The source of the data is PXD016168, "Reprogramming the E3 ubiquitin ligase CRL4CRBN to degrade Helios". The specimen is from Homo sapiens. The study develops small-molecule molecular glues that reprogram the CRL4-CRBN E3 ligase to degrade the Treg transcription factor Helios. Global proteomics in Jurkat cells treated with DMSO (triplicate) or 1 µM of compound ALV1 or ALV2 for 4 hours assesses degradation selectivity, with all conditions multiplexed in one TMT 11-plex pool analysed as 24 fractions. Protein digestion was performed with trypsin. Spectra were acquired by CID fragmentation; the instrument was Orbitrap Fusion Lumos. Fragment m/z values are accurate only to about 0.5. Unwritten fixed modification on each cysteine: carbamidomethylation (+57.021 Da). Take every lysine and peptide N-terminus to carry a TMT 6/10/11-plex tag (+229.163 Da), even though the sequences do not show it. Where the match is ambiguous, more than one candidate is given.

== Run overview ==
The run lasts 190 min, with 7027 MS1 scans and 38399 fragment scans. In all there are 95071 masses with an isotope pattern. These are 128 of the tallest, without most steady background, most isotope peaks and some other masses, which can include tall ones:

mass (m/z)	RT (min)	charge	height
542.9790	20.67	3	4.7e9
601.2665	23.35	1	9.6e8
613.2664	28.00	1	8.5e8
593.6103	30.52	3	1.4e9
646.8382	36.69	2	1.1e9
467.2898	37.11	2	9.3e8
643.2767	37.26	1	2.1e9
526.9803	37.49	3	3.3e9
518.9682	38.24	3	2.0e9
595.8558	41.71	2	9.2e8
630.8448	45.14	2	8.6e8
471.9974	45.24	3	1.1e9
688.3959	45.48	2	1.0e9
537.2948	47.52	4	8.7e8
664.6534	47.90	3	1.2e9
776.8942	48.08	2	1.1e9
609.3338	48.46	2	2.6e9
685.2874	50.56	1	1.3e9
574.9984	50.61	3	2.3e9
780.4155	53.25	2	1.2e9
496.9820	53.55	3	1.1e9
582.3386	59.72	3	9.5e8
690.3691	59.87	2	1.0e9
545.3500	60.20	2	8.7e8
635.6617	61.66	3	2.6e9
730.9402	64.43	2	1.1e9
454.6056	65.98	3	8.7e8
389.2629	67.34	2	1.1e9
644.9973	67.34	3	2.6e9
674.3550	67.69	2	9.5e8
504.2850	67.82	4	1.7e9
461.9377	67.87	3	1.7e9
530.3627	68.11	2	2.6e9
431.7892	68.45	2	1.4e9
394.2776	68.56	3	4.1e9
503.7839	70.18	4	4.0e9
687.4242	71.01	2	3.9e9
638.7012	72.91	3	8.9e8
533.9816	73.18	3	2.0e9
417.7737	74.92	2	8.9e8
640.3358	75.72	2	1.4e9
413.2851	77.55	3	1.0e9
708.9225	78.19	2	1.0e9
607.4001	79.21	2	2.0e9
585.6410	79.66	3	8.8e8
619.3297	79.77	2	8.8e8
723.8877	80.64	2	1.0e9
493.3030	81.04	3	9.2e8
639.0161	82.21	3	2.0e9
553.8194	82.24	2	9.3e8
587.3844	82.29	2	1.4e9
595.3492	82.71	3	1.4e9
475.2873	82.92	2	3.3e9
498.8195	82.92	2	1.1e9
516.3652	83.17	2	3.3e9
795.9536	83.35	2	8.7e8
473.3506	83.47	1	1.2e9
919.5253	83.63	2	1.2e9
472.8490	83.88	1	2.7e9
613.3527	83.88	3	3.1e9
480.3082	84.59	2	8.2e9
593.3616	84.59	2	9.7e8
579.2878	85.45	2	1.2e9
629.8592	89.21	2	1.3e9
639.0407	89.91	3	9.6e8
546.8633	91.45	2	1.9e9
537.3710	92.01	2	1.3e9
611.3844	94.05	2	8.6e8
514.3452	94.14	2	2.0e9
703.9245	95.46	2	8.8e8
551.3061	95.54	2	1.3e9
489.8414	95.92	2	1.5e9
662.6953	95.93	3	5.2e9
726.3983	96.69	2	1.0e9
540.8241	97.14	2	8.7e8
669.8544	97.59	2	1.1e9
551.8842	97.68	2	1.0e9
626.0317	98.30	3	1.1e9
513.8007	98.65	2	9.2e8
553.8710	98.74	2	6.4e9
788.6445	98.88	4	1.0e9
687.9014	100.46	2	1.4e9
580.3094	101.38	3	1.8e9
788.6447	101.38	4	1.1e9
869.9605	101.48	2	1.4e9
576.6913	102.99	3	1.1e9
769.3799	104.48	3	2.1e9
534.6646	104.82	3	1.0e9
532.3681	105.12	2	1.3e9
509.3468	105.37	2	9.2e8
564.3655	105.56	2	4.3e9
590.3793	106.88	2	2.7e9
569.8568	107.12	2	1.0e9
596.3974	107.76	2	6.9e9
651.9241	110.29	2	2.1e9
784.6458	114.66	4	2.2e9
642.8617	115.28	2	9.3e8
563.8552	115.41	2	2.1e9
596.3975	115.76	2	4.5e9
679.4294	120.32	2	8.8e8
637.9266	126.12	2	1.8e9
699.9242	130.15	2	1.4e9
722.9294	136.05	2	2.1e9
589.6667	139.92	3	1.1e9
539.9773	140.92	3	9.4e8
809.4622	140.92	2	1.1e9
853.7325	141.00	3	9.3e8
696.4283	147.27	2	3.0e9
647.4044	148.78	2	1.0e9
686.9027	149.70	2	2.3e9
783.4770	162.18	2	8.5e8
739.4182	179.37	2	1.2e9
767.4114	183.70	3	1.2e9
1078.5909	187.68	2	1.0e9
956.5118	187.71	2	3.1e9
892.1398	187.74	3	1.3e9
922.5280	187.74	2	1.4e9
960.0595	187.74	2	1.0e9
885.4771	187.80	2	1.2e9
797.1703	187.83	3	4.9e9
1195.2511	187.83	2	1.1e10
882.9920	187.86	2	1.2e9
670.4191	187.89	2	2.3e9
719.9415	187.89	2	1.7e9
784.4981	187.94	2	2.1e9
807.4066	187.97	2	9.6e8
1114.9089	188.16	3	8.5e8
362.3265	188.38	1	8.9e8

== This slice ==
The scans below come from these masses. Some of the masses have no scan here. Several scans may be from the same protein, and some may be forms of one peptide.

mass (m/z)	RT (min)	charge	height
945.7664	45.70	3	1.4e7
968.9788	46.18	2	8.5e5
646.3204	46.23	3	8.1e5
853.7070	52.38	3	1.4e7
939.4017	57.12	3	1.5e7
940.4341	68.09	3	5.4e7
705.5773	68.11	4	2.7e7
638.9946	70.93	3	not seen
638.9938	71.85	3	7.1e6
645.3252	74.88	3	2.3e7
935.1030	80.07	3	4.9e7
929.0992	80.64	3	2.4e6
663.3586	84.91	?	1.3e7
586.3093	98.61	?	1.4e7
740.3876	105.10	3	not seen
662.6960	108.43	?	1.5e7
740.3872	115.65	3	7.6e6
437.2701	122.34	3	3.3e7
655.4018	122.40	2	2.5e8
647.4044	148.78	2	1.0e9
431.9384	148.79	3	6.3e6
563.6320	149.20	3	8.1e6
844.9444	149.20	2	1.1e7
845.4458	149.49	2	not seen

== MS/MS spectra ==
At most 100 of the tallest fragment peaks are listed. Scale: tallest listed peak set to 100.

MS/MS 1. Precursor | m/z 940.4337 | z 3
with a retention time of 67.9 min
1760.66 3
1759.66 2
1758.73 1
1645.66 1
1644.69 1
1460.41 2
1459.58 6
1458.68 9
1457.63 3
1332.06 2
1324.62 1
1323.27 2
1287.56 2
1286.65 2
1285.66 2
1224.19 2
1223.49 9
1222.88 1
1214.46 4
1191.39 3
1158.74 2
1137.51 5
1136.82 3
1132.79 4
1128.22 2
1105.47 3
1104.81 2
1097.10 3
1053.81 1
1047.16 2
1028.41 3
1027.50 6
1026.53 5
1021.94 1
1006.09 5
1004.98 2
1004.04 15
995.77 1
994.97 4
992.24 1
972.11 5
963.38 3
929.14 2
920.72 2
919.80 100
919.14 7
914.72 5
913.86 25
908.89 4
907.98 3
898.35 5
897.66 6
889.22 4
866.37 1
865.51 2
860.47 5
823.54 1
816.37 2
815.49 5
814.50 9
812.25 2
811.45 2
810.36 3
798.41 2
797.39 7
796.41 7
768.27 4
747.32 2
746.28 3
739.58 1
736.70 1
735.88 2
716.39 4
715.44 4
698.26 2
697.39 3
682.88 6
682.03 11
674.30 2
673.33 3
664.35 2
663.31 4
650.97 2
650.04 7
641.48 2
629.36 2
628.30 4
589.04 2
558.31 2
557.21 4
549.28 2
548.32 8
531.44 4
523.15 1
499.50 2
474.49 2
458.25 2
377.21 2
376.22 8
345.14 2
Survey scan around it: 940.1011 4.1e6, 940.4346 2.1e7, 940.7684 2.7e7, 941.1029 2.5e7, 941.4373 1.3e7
Interpreted peaks: y1 +K at 376.22, y3 +GD at 548.32, y4 +D at 663.31, y5 +M[Oxidation] at 810.36, y10++ at 682.03, b1 +D at 345.14, b2 +L at 458.25, b3 +V at 557.21, b4 +A at 628.30, b5 +S at 715.44, b6 +V at 814.50, b8 +PD at 1026.53, b12 at 1457.63, y9-H2O at 1287.56, b5-H2O at 697.39, b6-H2O at 796.41, y1 M+1 at 377.21, y3 M+1 at 549.28, y4 M+1 at 664.35, b6 M+1 at 815.49
Proposed sequence: DLVASVPDMQGDGEDNHM[Oxidation]DGDK [0.99]
Source protein: Dr1-associated corepressor (DRAP1, Q14919)

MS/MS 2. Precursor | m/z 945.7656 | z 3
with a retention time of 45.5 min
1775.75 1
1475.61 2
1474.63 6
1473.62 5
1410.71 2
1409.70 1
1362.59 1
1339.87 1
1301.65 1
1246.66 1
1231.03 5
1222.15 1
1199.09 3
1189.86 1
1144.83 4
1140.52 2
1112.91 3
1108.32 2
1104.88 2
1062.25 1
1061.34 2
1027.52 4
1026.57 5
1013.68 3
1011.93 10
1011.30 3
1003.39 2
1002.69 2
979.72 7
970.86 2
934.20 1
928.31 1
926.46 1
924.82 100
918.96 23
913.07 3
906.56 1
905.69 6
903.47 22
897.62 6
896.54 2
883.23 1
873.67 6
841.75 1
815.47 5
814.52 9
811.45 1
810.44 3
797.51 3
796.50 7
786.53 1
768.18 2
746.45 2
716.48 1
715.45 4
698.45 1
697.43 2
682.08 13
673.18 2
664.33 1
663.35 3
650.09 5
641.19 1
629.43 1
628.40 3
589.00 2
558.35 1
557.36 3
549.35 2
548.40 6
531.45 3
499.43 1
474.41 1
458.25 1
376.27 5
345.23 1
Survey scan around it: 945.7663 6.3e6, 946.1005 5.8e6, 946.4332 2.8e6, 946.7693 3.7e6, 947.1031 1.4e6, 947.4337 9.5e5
Relative to scan 1, this peptide measures about 16.00 Da heavier. Recurring here: scan 1's b5, b6, b8, y1, y3, y4, y5 and y10++. Moved by the same mass: scan 1's b12 to 1473.62.
Interpreted peaks: y1 +K at 376.27, y3 +GD at 548.40, y4 +D at 663.35, y5 +M[Oxidation] at 810.44, y10++ at 682.08, y16++ at 1011.30, b3 +DLV at 557.36, b4 +A at 628.40, b5 +S at 715.45, b6 +V at 814.52, b8 +PD at 1026.57, b12 at 1473.62, b17++ at 1013.68, b6-H2O at 796.50, y3 M+1 at 549.35, b3 M+1 at 558.35, b4 M+1 at 629.43, y4 M+1 at 664.33, b5 M+1 at 716.48, b6-H2O M+1 at 797.51, y5 M+1 at 811.45, b6 M+1 at 815.47, b8 M+1 at 1027.52
Proposed sequence: DLVASVPDM[Oxidation]QGDGEDNHM[Oxidation]DGDK [0.99]
Source protein: Dr1-associated corepressor (DRAP1, Q14919)

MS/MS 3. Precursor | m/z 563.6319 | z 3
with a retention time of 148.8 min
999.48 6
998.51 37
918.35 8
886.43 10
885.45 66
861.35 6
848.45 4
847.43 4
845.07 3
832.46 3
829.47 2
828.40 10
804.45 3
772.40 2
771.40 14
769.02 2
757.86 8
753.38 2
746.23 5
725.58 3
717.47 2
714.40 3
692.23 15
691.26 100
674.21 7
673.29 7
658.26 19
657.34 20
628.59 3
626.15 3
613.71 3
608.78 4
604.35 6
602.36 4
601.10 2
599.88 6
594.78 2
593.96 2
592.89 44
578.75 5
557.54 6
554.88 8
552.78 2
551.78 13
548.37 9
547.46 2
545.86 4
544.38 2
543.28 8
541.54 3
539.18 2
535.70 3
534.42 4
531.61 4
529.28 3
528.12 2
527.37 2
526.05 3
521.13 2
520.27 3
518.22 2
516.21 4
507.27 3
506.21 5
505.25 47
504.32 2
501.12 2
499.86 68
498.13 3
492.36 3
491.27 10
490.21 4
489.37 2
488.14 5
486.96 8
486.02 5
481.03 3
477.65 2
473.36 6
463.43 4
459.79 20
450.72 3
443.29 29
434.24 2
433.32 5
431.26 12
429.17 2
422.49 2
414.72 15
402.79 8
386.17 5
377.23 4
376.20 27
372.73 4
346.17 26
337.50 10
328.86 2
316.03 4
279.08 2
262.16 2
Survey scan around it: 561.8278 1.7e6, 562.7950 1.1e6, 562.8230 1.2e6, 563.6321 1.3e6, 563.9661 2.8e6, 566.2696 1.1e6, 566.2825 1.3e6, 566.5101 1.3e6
Interpreted peaks: y2 +SR at 262.16, y3 +N at 376.20, y4 +E at 505.25, y5 +W at 691.26, y5++ at 346.17, y6 +L at 804.45, y6++ at 402.79, y7 +G at 861.35, y7++ at 431.26, y8 +G at 918.35, y8++ at 459.79, y9++ +L at 516.21, b3 +LAD at 529.28, b5 +EL at 771.40, b6 +G at 828.40, b6++ at 414.72, b7 +G at 885.45, b7++ at 443.29, b8 +L at 998.51, b8++ at 499.86, b9++ +W at 592.89, b10++ +E at 657.34, b12++ +NS at 757.86, y5-H2O at 673.29, b5-H2O at 753.38, b8-H2O++ or b8-NH3++ at 491.27, y3 M+1 at 377.23, y4 M+1 at 506.21, y5 M+1 at 692.23, b5 M+1 at 772.40, b6 M+1 at 829.47, b7 M+1 at 886.43, b8 M+1 at 999.48
Proposed sequence: LADELGGLWENSR [0.99]
Source protein: Speckle-type POZ protein (SPOP, O43791)

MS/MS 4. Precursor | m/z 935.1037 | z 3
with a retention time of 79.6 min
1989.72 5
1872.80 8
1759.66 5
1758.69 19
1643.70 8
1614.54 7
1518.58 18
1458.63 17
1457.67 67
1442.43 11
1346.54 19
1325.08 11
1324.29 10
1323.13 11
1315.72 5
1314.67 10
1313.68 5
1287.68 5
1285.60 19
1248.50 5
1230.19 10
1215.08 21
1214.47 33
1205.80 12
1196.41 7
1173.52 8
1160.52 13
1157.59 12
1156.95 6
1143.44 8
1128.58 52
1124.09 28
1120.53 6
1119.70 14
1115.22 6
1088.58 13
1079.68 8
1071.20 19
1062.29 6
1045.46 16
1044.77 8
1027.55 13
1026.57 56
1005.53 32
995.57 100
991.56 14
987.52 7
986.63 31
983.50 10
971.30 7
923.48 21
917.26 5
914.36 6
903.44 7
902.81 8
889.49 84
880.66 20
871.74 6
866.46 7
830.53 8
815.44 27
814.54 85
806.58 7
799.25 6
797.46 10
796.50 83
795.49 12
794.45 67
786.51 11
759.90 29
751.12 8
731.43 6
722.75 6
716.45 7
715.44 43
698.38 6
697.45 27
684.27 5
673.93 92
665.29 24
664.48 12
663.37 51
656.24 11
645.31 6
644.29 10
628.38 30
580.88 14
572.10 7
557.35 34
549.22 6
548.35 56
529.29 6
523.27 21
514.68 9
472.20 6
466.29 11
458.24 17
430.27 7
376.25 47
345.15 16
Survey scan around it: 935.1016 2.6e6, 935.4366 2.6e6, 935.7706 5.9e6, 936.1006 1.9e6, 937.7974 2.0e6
Against scan 1, the neutral mass is about 15.99 Da lighter. Shared peaks include that scan's b4, b5, b6, b8, b12, y1, y3 and y4. Moved by the same mass, divided by the ion's charge: scan 1's y5 to 794.45, y10++ to 673.93.
Interpreted peaks: y1 +K at 376.25, y3 +GD at 548.35, y4 +D at 663.37, y5 +M at 794.45, y6++ +H at 466.29, y7 +N at 1045.46, y7++ at 523.27, y8 +D at 1160.52, y8++ at 580.88, y10 +GE at 1346.54, y10++ at 673.93, y11++ +D at 731.43, y12 +G at 1518.58, y12++ at 759.90, y14++ +MQ at 889.49, y16 +PD at 1989.72, y16++ at 995.57, y17++ +V at 1044.77, y18++ +S at 1088.58, y19++ +A at 1124.09, y20++ +V at 1173.52, y21++ +L at 1230.19, b1 +D at 345.15, b2 +L at 458.24, b3 +V at 557.35, b4 +A at 628.38, b5 +S at 715.44, b6 +V at 814.54, b8 +PD at 1026.57, b9 +M at 1157.59, b10 +Q at 1285.60, b12 +GD at 1457.67, b14 +GE at 1643.70, b15 +D at 1758.69, b16 +N at 1872.80, b17++ +H at 1005.53, b18++ +M at 1071.20, b19++ +D at 1128.58, b20++ +G at 1156.95, b21++ +D at 1214.47, y6-NH3 at 914.36, y8-NH3 at 1143.44, y16-H2O++ at 986.63, b5-H2O at 697.45, b6-H2O at 796.50, b19-H2O++ at 1119.70, a2 at 430.27, a3 at 529.29, a6 at 786.51, y3 M+1 at 549.22, y4 M+1 at 664.48, b5-H2O M+1 at 698.38, b5 M+1 at 716.45, y5 M+1 at 795.49, b6-H2O M+1 at 797.46, b6 M+1 at 815.44, b8 M+1 at 1027.55, b12 M+1 at 1458.63, b15 M+1 at 1759.66
Proposed sequence: DLVASVPDMQGDGEDNHMDGDK [0.99]
Source protein: Dr1-associated corepressor (DRAP1, Q14919)

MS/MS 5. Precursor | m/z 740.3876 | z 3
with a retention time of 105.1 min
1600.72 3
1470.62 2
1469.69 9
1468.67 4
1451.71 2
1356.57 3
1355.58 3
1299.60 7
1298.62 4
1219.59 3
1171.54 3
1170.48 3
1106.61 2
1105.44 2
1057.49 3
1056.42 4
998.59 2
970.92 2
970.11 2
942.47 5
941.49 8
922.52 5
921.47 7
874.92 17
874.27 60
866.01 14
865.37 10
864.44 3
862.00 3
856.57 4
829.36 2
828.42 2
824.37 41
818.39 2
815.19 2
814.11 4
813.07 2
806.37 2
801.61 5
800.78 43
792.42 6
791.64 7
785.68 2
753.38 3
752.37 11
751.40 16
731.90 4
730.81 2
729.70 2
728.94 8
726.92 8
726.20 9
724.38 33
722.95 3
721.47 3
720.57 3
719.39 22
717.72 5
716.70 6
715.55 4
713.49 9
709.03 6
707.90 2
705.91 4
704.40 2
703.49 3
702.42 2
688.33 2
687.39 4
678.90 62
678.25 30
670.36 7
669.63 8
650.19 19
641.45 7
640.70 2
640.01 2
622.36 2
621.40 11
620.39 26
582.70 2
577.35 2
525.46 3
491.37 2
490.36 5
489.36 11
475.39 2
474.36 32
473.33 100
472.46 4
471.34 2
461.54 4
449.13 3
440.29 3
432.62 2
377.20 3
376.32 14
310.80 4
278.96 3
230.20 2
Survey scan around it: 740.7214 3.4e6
Interpreted peaks: y1 +K at 376.32, y2 +P at 473.33, y3 +M[Oxidation] at 620.39, y3++ at 310.80, y4 +M at 751.40, y5 +L at 864.44, y6 +G at 921.47, y13++ at 862.00, b2 +PL at 440.29, b5 +GSE at 713.49, b6 +D at 828.42, b7 +I at 941.49, b10 +DNQ at 1298.62, b10++ at 650.19, b11++ +G at 678.25, b12 +L at 1468.67, b13++ +M at 800.78, b14++ +M[Oxidation] at 874.27, b12-H2O++ at 726.20, b14-H2O++ or b14-NH3++ at 865.37, y1 M+1 at 377.20, y2 M+1 at 474.36, y3 M+1 at 621.40, b7 M+1 at 942.47
Proposed sequence: PLGSEDIDNQGLMM[Oxidation]PK [0.99]
Source protein: Ribosome biogenesis protein BMS1 homolog (BMS1, Q14692)

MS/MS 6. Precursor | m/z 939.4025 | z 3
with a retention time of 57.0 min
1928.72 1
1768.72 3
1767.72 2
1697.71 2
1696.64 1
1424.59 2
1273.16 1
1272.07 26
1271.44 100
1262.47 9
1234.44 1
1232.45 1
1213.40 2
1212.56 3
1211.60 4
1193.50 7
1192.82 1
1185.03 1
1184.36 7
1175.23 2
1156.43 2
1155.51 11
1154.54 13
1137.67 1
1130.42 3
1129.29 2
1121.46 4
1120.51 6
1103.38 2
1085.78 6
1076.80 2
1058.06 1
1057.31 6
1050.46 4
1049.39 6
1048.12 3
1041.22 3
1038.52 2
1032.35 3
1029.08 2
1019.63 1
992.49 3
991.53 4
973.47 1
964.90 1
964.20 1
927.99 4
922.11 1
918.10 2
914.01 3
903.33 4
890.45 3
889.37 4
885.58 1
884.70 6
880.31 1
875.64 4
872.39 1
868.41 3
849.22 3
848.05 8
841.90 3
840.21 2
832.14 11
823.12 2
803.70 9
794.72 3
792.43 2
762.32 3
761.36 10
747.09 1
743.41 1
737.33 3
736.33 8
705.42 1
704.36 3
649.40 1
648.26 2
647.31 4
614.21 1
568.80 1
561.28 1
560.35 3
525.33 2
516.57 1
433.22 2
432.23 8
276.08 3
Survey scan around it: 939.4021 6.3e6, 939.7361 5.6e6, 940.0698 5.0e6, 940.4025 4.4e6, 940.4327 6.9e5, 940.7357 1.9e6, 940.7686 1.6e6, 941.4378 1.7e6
Interpreted peaks: y2 +PC at 276.08, y3 +R at 432.23, y4 +Q at 560.35, y5 +S at 647.31, y6 +G at 704.36, y7 +G at 761.36, y8 +Q at 889.37, y9 +C at 1049.39, y10 +A at 1120.51, y14++ at 803.70, y15++ +G at 832.14, y19++ at 1041.22, b4 at 736.33, b6 +PG at 890.45, b7 +T at 991.53, b8 +Y at 1154.54, b9 +G at 1211.60, b14++ at 884.70, b19++ at 1129.29, b21++ +QR at 1271.44, b14-H2O++ at 875.64, b17-H2O++ at 1048.12, b21-H2O++ or b21-NH3++ at 1262.47, y3 M+1 at 433.22, y4 M+1 at 561.28, y5 M+1 at 648.26, y6 M+1 at 705.42, b4 M+1 at 737.33, y7 M+1 at 762.32, y9 M+1 at 1050.46, y10 M+1 at 1121.46, b8 M+1 at 1155.51, b9 M+1 at 1212.56
Proposed sequence: VCCSPGTYGPDCLACQGGSQRPC [0.99]
Source protein: Protein disulfide isomerase CRELD2 (CRELD2, Q6UXH1)

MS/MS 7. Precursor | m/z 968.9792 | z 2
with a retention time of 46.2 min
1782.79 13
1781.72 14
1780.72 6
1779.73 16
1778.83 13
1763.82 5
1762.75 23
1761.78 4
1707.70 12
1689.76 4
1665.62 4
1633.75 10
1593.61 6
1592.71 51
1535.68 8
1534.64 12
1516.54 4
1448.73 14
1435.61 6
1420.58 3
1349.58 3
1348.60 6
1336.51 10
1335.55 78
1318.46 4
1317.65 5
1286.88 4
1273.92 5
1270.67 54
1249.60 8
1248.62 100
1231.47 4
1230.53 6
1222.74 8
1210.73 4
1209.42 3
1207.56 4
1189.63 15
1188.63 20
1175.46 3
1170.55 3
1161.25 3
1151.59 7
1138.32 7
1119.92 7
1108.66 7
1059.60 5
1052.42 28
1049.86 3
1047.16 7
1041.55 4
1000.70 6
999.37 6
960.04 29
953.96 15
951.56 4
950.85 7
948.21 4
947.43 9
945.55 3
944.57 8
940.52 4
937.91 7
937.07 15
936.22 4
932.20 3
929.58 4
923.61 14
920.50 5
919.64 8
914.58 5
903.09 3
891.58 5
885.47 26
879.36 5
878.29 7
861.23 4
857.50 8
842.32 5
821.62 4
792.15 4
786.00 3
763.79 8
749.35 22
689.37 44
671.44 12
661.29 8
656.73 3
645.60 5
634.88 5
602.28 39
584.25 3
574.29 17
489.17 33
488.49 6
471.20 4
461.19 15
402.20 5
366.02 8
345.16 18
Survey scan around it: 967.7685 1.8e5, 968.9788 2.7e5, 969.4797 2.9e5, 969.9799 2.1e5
Interpreted peaks: y6 at 749.35, y7 +E at 878.29, y9 +SS at 1052.42, y10 +V at 1151.59, y11 +P at 1248.62, y12 +S at 1335.55, y13 +I at 1448.73, y14 +S at 1535.68, y15 +G at 1592.71, b1 +D at 345.16, b2 +G at 402.20, b3 +S at 489.17, b4 +I at 602.28, b5 +S at 689.37, b7 +PV at 885.47, b9 +SS at 1059.60, b10 +E at 1188.63, b11 +C at 1348.60, b12 +S at 1435.61, b13 +V at 1534.64, b14 +V at 1633.75, b15 +E at 1762.75, y8-H2O at 947.43, y11-H2O at 1230.53, y12-H2O at 1317.65, b3-H2O at 471.20, b4-H2O at 584.25, b5-H2O at 671.44, b9-H2O at 1041.55, b10-H2O at 1170.55, a3 at 461.19, a4 at 574.29, a5 at 661.29, a7 at 857.50, prec-H2O++ at 960.04, y7 M+1 at 879.36, b10 M+1 at 1189.63, y11 M+1 at 1249.60, y12 M+1 at 1336.51, b11 M+1 at 1349.58, y15 M+1 at 1593.61, b15 M+1 at 1763.82
Proposed sequence: DGSISPVSSECSVVER [0.99]
Source protein: Zinc finger and BTB domain-containing protein 44 (ZBTB44, Q8NCP5)

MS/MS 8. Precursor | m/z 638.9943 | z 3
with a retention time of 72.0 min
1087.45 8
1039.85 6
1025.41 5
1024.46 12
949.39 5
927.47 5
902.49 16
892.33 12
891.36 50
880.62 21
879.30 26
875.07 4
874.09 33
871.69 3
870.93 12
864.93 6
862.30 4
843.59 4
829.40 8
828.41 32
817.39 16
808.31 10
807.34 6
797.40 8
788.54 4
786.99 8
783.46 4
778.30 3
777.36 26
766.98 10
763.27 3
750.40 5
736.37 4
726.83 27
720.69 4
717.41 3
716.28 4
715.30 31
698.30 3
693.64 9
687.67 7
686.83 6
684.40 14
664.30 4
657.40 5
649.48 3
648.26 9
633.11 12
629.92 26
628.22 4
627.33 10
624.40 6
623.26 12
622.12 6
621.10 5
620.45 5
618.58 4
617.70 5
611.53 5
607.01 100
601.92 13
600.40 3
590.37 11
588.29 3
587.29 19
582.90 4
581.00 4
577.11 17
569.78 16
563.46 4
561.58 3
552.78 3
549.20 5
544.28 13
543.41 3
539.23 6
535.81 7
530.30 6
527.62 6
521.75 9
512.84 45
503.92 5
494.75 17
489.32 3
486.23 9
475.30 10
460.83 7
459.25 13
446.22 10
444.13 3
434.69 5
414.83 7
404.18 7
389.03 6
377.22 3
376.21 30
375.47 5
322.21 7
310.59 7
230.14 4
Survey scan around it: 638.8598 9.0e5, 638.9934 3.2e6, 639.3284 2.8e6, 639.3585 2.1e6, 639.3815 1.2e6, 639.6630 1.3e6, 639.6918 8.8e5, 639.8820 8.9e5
Interpreted peaks: y2 +FR at 322.21, y3 +H at 459.25, y4 +Q at 587.29, y5 +Q at 715.30, y6 +L at 828.41, y7 +V at 927.47, y8 +P at 1024.46, y8++ at 512.84, y9++ +N at 569.78, b4 at 648.26, b5 +E at 777.36, b6 +N at 891.36, b7++ +P at 494.75, b8 +V at 1087.45, b8++ at 544.28, b12++ at 797.40, b13++ +F at 870.93, prec-H2O+++ at 633.11, y4 M+1 at 588.29, y5 M+1 at 716.28, b5 M+1 at 778.30, y6 M+1 at 829.40, b6 M+1 at 892.33, y8 M+1 at 1025.41
Proposed sequence: SD[Dehydrated]SFENPVLQQHFR [0.35]; else SDS[Dehydrated]FENPVLQQHFR [0.25]; else S[Dehydrated]DSFENPVLQQHFR [0.25]; else another sequence or form [0.15]
The peaks do not settle the modification site.
Source protein: X-ray repair cross-complementing protein 6 (XRCC6, P12956)

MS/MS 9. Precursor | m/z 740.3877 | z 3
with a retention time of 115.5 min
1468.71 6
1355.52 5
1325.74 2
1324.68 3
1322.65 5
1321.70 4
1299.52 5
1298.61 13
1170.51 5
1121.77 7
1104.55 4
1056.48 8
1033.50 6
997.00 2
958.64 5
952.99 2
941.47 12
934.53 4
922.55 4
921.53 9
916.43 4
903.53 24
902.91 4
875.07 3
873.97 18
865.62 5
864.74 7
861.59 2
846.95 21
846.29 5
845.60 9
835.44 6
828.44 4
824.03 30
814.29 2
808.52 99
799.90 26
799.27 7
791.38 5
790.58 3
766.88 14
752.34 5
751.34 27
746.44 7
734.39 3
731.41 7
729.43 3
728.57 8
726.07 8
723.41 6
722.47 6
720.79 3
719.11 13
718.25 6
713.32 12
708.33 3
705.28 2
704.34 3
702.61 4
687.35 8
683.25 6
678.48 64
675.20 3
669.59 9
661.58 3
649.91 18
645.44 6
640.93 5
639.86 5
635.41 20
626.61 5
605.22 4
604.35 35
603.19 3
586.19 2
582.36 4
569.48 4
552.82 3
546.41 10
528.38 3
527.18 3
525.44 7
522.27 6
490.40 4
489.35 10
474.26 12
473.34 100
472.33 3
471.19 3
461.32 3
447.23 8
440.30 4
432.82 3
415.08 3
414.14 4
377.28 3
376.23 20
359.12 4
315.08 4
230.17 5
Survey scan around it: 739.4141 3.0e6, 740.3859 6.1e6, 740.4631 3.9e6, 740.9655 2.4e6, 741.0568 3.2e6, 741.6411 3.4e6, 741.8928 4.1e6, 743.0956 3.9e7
Same precursor as scan 5, but 10 min later. A modification may sit on another residue here, which would move the fragments between the two sites. Shared peaks include scan 5's b10++, b11++, b12, b14++, y1, y2, y4 and y6.
Interpreted peaks: y1 +K at 376.23, y2 +P at 473.34, y3 +M at 604.35, y4 +M[Oxidation] at 751.34, y6 +GL at 921.53, y8++ +NQ at 582.36, y9++ +D at 639.86, b2 +PL at 440.30, b5 +GSE at 713.32, b6 +D at 828.44, b7 +I at 941.47, b8 +D at 1056.48, b9 +N at 1170.51, b10 +Q at 1298.61, b10++ at 649.91, b11++ +G at 678.48, b12 +L at 1468.71, b13++ +M[Oxidation] at 808.52, b14++ +M at 873.97, y6-H2O at 903.53, b11-H2O++ at 669.59, b12-H2O++ at 726.07, y1 M+1 at 377.28, y2 M+1 at 474.26, y3 M+1 at 605.22, y4 M+1 at 752.34, b10 M+1 at 1299.52
Proposed sequence: PLGSEDIDNQGLM[Oxidation]MPK [0.98]
Source protein: Ribosome biogenesis protein BMS1 homolog (BMS1, Q14692)

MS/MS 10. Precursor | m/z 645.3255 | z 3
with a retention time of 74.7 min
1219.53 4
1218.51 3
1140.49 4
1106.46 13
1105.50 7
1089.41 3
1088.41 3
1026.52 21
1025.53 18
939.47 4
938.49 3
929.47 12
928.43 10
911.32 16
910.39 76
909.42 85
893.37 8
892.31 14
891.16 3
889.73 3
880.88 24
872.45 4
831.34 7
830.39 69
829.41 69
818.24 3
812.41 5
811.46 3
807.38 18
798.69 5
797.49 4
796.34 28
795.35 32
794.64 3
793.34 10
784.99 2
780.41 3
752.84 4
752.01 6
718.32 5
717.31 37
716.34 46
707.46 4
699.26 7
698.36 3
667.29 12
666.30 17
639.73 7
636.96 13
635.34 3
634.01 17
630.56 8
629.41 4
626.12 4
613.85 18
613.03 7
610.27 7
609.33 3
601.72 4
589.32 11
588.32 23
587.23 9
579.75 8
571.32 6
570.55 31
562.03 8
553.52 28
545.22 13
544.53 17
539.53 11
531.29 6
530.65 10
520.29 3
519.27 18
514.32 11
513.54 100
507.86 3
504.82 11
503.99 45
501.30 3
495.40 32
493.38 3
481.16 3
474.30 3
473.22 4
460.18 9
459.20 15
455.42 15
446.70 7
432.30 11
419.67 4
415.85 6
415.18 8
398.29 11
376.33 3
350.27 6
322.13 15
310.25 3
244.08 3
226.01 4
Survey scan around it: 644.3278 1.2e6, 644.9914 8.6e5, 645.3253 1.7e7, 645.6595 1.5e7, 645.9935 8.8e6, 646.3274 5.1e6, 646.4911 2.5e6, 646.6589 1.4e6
Interpreted peaks: y2 +FR at 322.13, y3 +H at 459.20, y4 +Q[Deamidated] at 588.32, y5 +Q at 716.34, y6 +L at 829.41, y7 +V at 928.43, y8 +P at 1025.53, y8++ at 513.54, y9++ +N at 570.55, y12++ +SFE at 752.01, b2 +SD at 432.30, b3 +S at 519.27, b4 +F at 666.30, b5 +E at 795.35, b5++ at 398.29, b6 +N at 909.42, b7++ +P at 503.99, b8 +V at 1105.50, b8++ at 553.52, b9 +L at 1218.51, b12++ +QQ[Deamidated]H at 807.38, b13++ +F at 880.88, y5-H2O at 698.36, y6-NH3 at 812.41, b6-NH3 at 892.31, b3 M+1 at 520.29, y4 M+1 at 589.32, b6-NH3 M+1 at 893.37
Proposed sequence: SDSFENPVLQQ[Deamidated]HFR [0.90]; else SDSFENPVLQ[Deamidated]QHFR [0.05]
The peaks do not settle the modification site.
Source protein: X-ray repair cross-complementing protein 6 (XRCC6, P12956)

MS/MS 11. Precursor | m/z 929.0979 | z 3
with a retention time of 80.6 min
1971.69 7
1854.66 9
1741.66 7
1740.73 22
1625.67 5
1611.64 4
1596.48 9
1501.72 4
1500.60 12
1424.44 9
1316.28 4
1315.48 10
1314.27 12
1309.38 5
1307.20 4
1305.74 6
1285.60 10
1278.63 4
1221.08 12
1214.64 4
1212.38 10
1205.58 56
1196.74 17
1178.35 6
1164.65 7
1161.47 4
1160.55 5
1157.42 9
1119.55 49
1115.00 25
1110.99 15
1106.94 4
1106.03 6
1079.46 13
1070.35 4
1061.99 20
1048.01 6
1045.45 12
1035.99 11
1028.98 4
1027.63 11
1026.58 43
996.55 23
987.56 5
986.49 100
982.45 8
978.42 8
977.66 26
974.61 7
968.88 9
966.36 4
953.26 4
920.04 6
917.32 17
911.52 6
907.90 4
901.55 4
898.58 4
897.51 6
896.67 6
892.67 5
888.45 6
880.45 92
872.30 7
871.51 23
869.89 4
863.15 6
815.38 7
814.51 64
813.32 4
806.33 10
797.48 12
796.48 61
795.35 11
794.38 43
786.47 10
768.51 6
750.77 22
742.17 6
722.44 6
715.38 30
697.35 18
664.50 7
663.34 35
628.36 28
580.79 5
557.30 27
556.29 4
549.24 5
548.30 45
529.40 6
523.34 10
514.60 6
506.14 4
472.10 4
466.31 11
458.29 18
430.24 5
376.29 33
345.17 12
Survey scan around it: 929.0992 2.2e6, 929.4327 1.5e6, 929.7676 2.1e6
Interpreted peaks: y1 +K at 376.29, y3 +GD at 548.30, y4 +D at 663.34, y5 +M at 794.38, y6++ +H at 466.31, y7 +N at 1045.45, y7++ at 523.34, y8 +D at 1160.55, y8++ at 580.79, y11++ +D[Dehydrated]GE at 722.44, y12 +G at 1500.60, y12++ at 750.77, y14++ +MQ at 880.45, y16 +PD at 1971.69, y16++ at 986.49, y17++ +V at 1035.99, y18++ +S at 1079.46, y19++ +A at 1115.00, y20++ +V at 1164.65, y21++ +L at 1221.08, b1 +D at 345.17, b2 +L at 458.29, b3 +V at 557.30, b4 +A at 628.36, b5 +S at 715.38, b6 +V at 814.51, b7 +P at 911.52, b8 +D at 1026.58, b10 +MQ at 1285.60, b14 at 1625.67, b14++ at 813.32, b15 +D at 1740.73, b17++ +NH at 996.55, b18++ +M at 1061.99, b19++ +D at 1119.55, b21++ +GD at 1205.58, y13-NH3 at 1611.64, y19-H2O++ at 1106.03, b5-H2O at 697.35, b6-H2O at 796.48, b21-H2O++ at 1196.74, a2 at 430.24, a3 at 529.40, a6 at 786.47, y13-NH3++ or y13-H2O++ at 806.33, y3 M+1 at 549.24, y4 M+1 at 664.50, y5 M+1 at 795.35, b6-H2O M+1 at 797.48, b6 M+1 at 815.38, b8 M+1 at 1027.63, y8 M+1 at 1161.47, y12 M+1 at 1501.72
Proposed sequence: DLVASVPDMQGD[Dehydrated]GEDNHMDGDK [0.50]; else DLVASVPDMQGDGE[Dehydrated]DNHMDGDK [0.40]
The peaks do not settle the modification site.
Source protein: Dr1-associated corepressor (DRAP1, Q14919)

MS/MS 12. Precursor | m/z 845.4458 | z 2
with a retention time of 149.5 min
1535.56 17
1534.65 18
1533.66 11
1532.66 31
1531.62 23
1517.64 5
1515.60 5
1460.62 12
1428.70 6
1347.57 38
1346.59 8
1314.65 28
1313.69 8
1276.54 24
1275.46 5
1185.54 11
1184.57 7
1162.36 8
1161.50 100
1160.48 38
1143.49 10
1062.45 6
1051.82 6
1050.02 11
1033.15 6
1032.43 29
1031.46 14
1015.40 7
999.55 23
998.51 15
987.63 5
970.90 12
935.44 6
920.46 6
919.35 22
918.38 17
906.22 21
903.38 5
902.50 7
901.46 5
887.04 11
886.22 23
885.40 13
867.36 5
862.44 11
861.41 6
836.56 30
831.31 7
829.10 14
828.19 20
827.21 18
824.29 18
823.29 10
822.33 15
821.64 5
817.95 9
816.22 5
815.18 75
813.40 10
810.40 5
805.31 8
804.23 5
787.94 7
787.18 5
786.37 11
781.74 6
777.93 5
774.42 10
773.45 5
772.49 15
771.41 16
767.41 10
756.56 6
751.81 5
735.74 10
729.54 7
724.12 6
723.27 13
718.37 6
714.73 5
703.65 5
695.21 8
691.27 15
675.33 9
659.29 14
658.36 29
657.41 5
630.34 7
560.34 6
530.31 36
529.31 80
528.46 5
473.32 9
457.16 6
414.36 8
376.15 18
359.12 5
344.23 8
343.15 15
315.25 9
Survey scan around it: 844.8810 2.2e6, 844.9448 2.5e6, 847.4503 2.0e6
Interpreted peaks: y3 +NSR at 376.15, y5 +WE at 691.27, y7 +GL at 861.41, y8 +G at 918.38, y9 +L at 1031.46, y10 +E at 1160.48, y11 +D at 1275.46, y12 +A at 1346.59, b1 +L at 343.15, b2 +A at 414.36, b3 +D at 529.31, b4 +E at 658.36, b5 +L at 771.41, b7 +GG at 885.40, b8 +L at 998.51, b9 +W at 1184.57, b10 +E at 1313.69, y3-NH3 at 359.12, y6-H2O at 786.37, y8-NH3 at 901.46, y10-NH3 at 1143.49, b6-H2O at 810.40, b7-H2O at 867.36, a1 at 315.25, a4 at 630.34, b3 M+1 at 530.31, b4 M+1 at 659.29, y6-H2O M+1 at 787.18
Proposed sequence: LADELGGLWENSR selected as M+1 [0.98]
Source protein: Speckle-type POZ protein (SPOP, O43791)

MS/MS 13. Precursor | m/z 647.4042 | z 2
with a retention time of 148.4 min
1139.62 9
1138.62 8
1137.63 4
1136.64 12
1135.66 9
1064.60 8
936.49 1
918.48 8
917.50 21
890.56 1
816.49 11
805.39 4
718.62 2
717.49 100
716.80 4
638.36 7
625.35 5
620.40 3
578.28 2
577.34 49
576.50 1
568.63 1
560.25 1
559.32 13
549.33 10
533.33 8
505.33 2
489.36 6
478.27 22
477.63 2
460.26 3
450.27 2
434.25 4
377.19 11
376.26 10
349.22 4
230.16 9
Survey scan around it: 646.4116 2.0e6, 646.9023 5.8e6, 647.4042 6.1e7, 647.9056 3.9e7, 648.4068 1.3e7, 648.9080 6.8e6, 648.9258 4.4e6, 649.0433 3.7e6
Interpreted peaks: y1 +K at 376.26, y2 +L at 489.36, y3 +M at 620.40, y4 +P at 717.49, y5 +V at 816.49, y6 +T at 917.50, b1 +F at 377.19, b2 +T at 478.27, b3 +V at 577.34, b5 +PM at 805.39, b6 +L at 918.48, b2-H2O at 460.26, b3-H2O at 559.32, a1 at 349.22, a2 at 450.27, a3 at 549.33, prec-H2O++ at 638.36, b3-H2O M+1 at 560.25, b3 M+1 at 578.28, y4 M+1 at 718.62
Proposed sequence: FTVPMLK [0.99]
Source protein: X-ray repair cross-complementing protein 6 (XRCC6, P12956)

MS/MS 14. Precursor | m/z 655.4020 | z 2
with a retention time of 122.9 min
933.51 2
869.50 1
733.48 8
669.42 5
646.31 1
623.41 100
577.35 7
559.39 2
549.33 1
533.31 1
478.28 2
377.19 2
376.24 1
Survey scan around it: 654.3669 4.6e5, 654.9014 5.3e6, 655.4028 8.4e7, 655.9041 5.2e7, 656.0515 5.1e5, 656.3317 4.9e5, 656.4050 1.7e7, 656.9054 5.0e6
Compared with scan 13, the neutral mass is about 16.00 Da heavier. Shared peaks include that scan's b1, b2, b3 and y1. Shifted by that mass: that scan's y4 to 733.48.
Interpreted peaks: y1 +K at 376.24, y4 +PM[Oxidation]L at 733.48, b1 +F at 377.19, b2 +T at 478.28, b3 +V at 577.35, a3 at 549.33
Proposed sequence: FTVPM[Oxidation]LK [0.90]
Source protein: X-ray repair cross-complementing protein 6 (XRCC6, P12956)

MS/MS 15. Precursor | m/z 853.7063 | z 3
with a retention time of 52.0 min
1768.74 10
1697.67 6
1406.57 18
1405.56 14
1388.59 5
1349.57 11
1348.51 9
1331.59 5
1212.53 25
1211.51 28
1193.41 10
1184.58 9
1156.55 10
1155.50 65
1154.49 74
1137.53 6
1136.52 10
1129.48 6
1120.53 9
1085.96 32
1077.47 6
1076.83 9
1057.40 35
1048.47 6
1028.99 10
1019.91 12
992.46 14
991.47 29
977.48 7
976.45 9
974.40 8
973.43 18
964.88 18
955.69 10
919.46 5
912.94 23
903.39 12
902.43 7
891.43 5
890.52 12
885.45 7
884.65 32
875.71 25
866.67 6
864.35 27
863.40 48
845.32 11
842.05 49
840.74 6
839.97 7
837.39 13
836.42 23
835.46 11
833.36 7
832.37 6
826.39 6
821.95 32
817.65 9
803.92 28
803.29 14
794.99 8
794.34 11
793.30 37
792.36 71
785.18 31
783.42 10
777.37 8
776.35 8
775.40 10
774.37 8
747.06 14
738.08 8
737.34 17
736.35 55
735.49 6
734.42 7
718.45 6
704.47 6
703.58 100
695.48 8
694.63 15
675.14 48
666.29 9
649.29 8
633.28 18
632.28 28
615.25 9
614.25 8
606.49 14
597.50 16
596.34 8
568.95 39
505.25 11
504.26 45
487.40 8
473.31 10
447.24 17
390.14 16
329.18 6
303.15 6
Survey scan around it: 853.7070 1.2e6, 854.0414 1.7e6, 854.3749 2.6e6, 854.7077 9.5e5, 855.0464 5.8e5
Against scan 6, the neutral mass is about 257.09 Da lighter. Shared peaks include scan 6's b4, b6, b7, b8, b9 and b14++. Shifted by that mass: that scan's y4 to 303.15 (y2 here), y5 to 390.14 (y3 here), y6 to 447.24 (y4 here), y7 to 504.26 (y5 here), y8 to 632.28 (y6 here).
Interpreted peaks: y2 +QR at 303.15, y3 +S at 390.14, y4 +G at 447.24, y5 +G at 504.26, y6 +Q at 632.28, y7 +C at 792.36, y8 +A at 863.40, y9 +L at 976.45, y10 +C at 1136.52, y10++ at 568.95, y12 +PD at 1348.51, y12++ at 675.14, y13 +G at 1405.56, y13++ at 703.58, y14++ +Y at 785.18, y15++ +T at 835.46, b1 +V at 329.18, b3 +CC at 649.29, b4 +S at 736.35, b5 +P at 833.36, b6 +G at 890.52, b7 +T at 991.47, b8 +Y at 1154.49, b9 +G at 1211.51, b14++ at 884.65, b15++ +C at 964.88, b17++ +QG at 1057.40, y6-H2O at 614.25, y6-NH3 at 615.25, y7-H2O at 774.37, y8-H2O at 845.32, y12-NH3 at 1331.59, y13-NH3 at 1388.59, y15-H2O++ at 826.39, y17-H2O++ at 903.39, b4-H2O at 718.45, b7-H2O at 973.43, b12-H2O++ at 783.42, b13-H2O++ at 839.97, b15-H2O++ or y18++ at 955.69, y5 M+1 at 505.25, b4 M+1 at 737.34, y7 M+1 at 793.30, y8 M+1 at 864.35, b6 M+1 at 891.43, b7-H2O M+1 at 974.40, y9 M+1 at 977.48, b7 M+1 at 992.46, y10 M+1 at 1137.53, b8 M+1 at 1155.50, b9 M+1 at 1212.53
Proposed sequence: VCCSPGTYGPDCLACQGGSQR [0.99]
Source protein: Protein disulfide isomerase CRELD2 (CRELD2, Q6UXH1)

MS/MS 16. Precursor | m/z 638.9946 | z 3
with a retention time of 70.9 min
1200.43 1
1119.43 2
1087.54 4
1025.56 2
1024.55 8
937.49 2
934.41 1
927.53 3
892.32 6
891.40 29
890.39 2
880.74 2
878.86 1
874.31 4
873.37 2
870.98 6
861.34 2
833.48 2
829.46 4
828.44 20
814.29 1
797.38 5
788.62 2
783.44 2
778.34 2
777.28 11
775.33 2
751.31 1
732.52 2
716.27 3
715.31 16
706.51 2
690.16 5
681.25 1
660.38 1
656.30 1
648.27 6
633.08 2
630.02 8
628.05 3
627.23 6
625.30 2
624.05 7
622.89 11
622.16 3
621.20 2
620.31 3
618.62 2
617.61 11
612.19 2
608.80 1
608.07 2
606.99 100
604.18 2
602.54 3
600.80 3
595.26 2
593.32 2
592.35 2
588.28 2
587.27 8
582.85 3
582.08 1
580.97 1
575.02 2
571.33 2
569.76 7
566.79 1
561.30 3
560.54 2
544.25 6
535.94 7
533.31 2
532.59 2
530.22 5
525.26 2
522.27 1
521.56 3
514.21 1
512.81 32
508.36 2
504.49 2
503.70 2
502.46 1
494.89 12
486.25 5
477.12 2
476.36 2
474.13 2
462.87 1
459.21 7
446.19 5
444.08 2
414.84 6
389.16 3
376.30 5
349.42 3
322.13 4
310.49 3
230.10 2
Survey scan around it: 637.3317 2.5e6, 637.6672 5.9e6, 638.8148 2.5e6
Interpreted peaks: y2 +FR at 322.13, y3 +H at 459.21, y4 +Q at 587.27, y5 +Q at 715.31, y6 +L at 828.44, y7 +V at 927.53, y8 +P at 1024.55, y8++ at 512.81, y9++ +N at 569.76, b4 at 648.27, b5 +E at 777.28, b6 +N at 891.40, b7++ +P at 494.89, b8 +V at 1087.54, b8++ at 544.25, b9++ +L at 600.80, b12++ +QQH at 797.38, b13++ +F at 870.98, b6-NH3 at 874.31, a4 at 620.31, y4 M+1 at 588.28, y5 M+1 at 716.27, b5 M+1 at 778.34, y6 M+1 at 829.46, b6 M+1 at 892.32, y8 M+1 at 1025.56
Proposed sequence: SD[Dehydrated]SFENPVLQQHFR [0.45]; else S[Dehydrated]DSFENPVLQQHFR [0.30]; else SDS[Dehydrated]FENPVLQQHFR [0.05]; else another sequence or form [0.20]
The peaks do not settle the modification site.
Source protein: X-ray repair cross-complementing protein 6 (XRCC6, P12956)

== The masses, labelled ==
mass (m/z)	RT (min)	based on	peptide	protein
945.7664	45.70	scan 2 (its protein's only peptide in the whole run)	DLVASVPDM[Oxidation]QGDGEDNHM[Oxidation]DGDK	DRAP1 (rests on one peptide)
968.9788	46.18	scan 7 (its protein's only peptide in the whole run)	DGSISPVSSECSVVER	ZBTB44 (rests on one peptide)
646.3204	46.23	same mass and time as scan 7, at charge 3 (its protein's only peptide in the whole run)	DGSISPVSSECSVVER	ZBTB44 (rests on one peptide)
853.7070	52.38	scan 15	VCCSPGTYGPDCLACQGGSQR	CRELD2
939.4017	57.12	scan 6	VCCSPGTYGPDCLACQGGSQRPC	CRELD2
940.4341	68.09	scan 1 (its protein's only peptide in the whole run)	DLVASVPDMQGDGEDNHM[Oxidation]DGDK	DRAP1 (rests on one peptide)
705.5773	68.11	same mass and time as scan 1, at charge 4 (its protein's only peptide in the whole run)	DLVASVPDMQGDGEDNHM[Oxidation]DGDK	DRAP1 (rests on one peptide)
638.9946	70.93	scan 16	SD[Dehydrated]SFENPVLQQHFR (site uncertain)	XRCC6
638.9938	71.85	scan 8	SD[Dehydrated]SFENPVLQQHFR (site uncertain)	XRCC6
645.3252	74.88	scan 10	SDSFENPVLQQ[Deamidated]HFR (site uncertain)	XRCC6
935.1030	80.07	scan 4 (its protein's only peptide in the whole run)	DLVASVPDMQGDGEDNHMDGDK	DRAP1 (rests on one peptide)
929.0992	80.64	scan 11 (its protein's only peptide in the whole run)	DLVASVPDMQGD[Dehydrated]GEDNHMDGDK (site uncertain)	DRAP1 (rests on one peptide)
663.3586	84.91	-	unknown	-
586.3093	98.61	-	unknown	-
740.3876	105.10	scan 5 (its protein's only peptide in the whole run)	PLGSEDIDNQGLMM[Oxidation]PK	BMS1 (rests on one peptide)
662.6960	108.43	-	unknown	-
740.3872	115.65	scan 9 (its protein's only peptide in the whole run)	PLGSEDIDNQGLM[Oxidation]MPK	BMS1 (rests on one peptide)
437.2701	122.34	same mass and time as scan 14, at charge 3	FTVPM[Oxidation]LK	XRCC6
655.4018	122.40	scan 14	FTVPM[Oxidation]LK	XRCC6
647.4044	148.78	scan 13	FTVPMLK	XRCC6
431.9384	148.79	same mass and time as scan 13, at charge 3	FTVPMLK	XRCC6
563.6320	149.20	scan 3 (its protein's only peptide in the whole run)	LADELGGLWENSR	SPOP (rests on one peptide)
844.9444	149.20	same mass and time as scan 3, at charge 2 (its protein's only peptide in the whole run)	LADELGGLWENSR	SPOP (rests on one peptide)
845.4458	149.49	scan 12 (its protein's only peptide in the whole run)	LADELGGLWENSR selected as M+1	SPOP (rests on one peptide)

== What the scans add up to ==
- Scans 6 and 15: 2 peptides of Protein disulfide isomerase CRELD2 (CRELD2, Q6UXH1). These scans cover residues 126-148 of its 353 residues.
- Scans 8, 10, 13, 14 and 16: 2 peptides of X-ray repair cross-complementing protein 6 (XRCC6, P12956). These scans cover residues 475-488 and 576-582 of its 609 residues.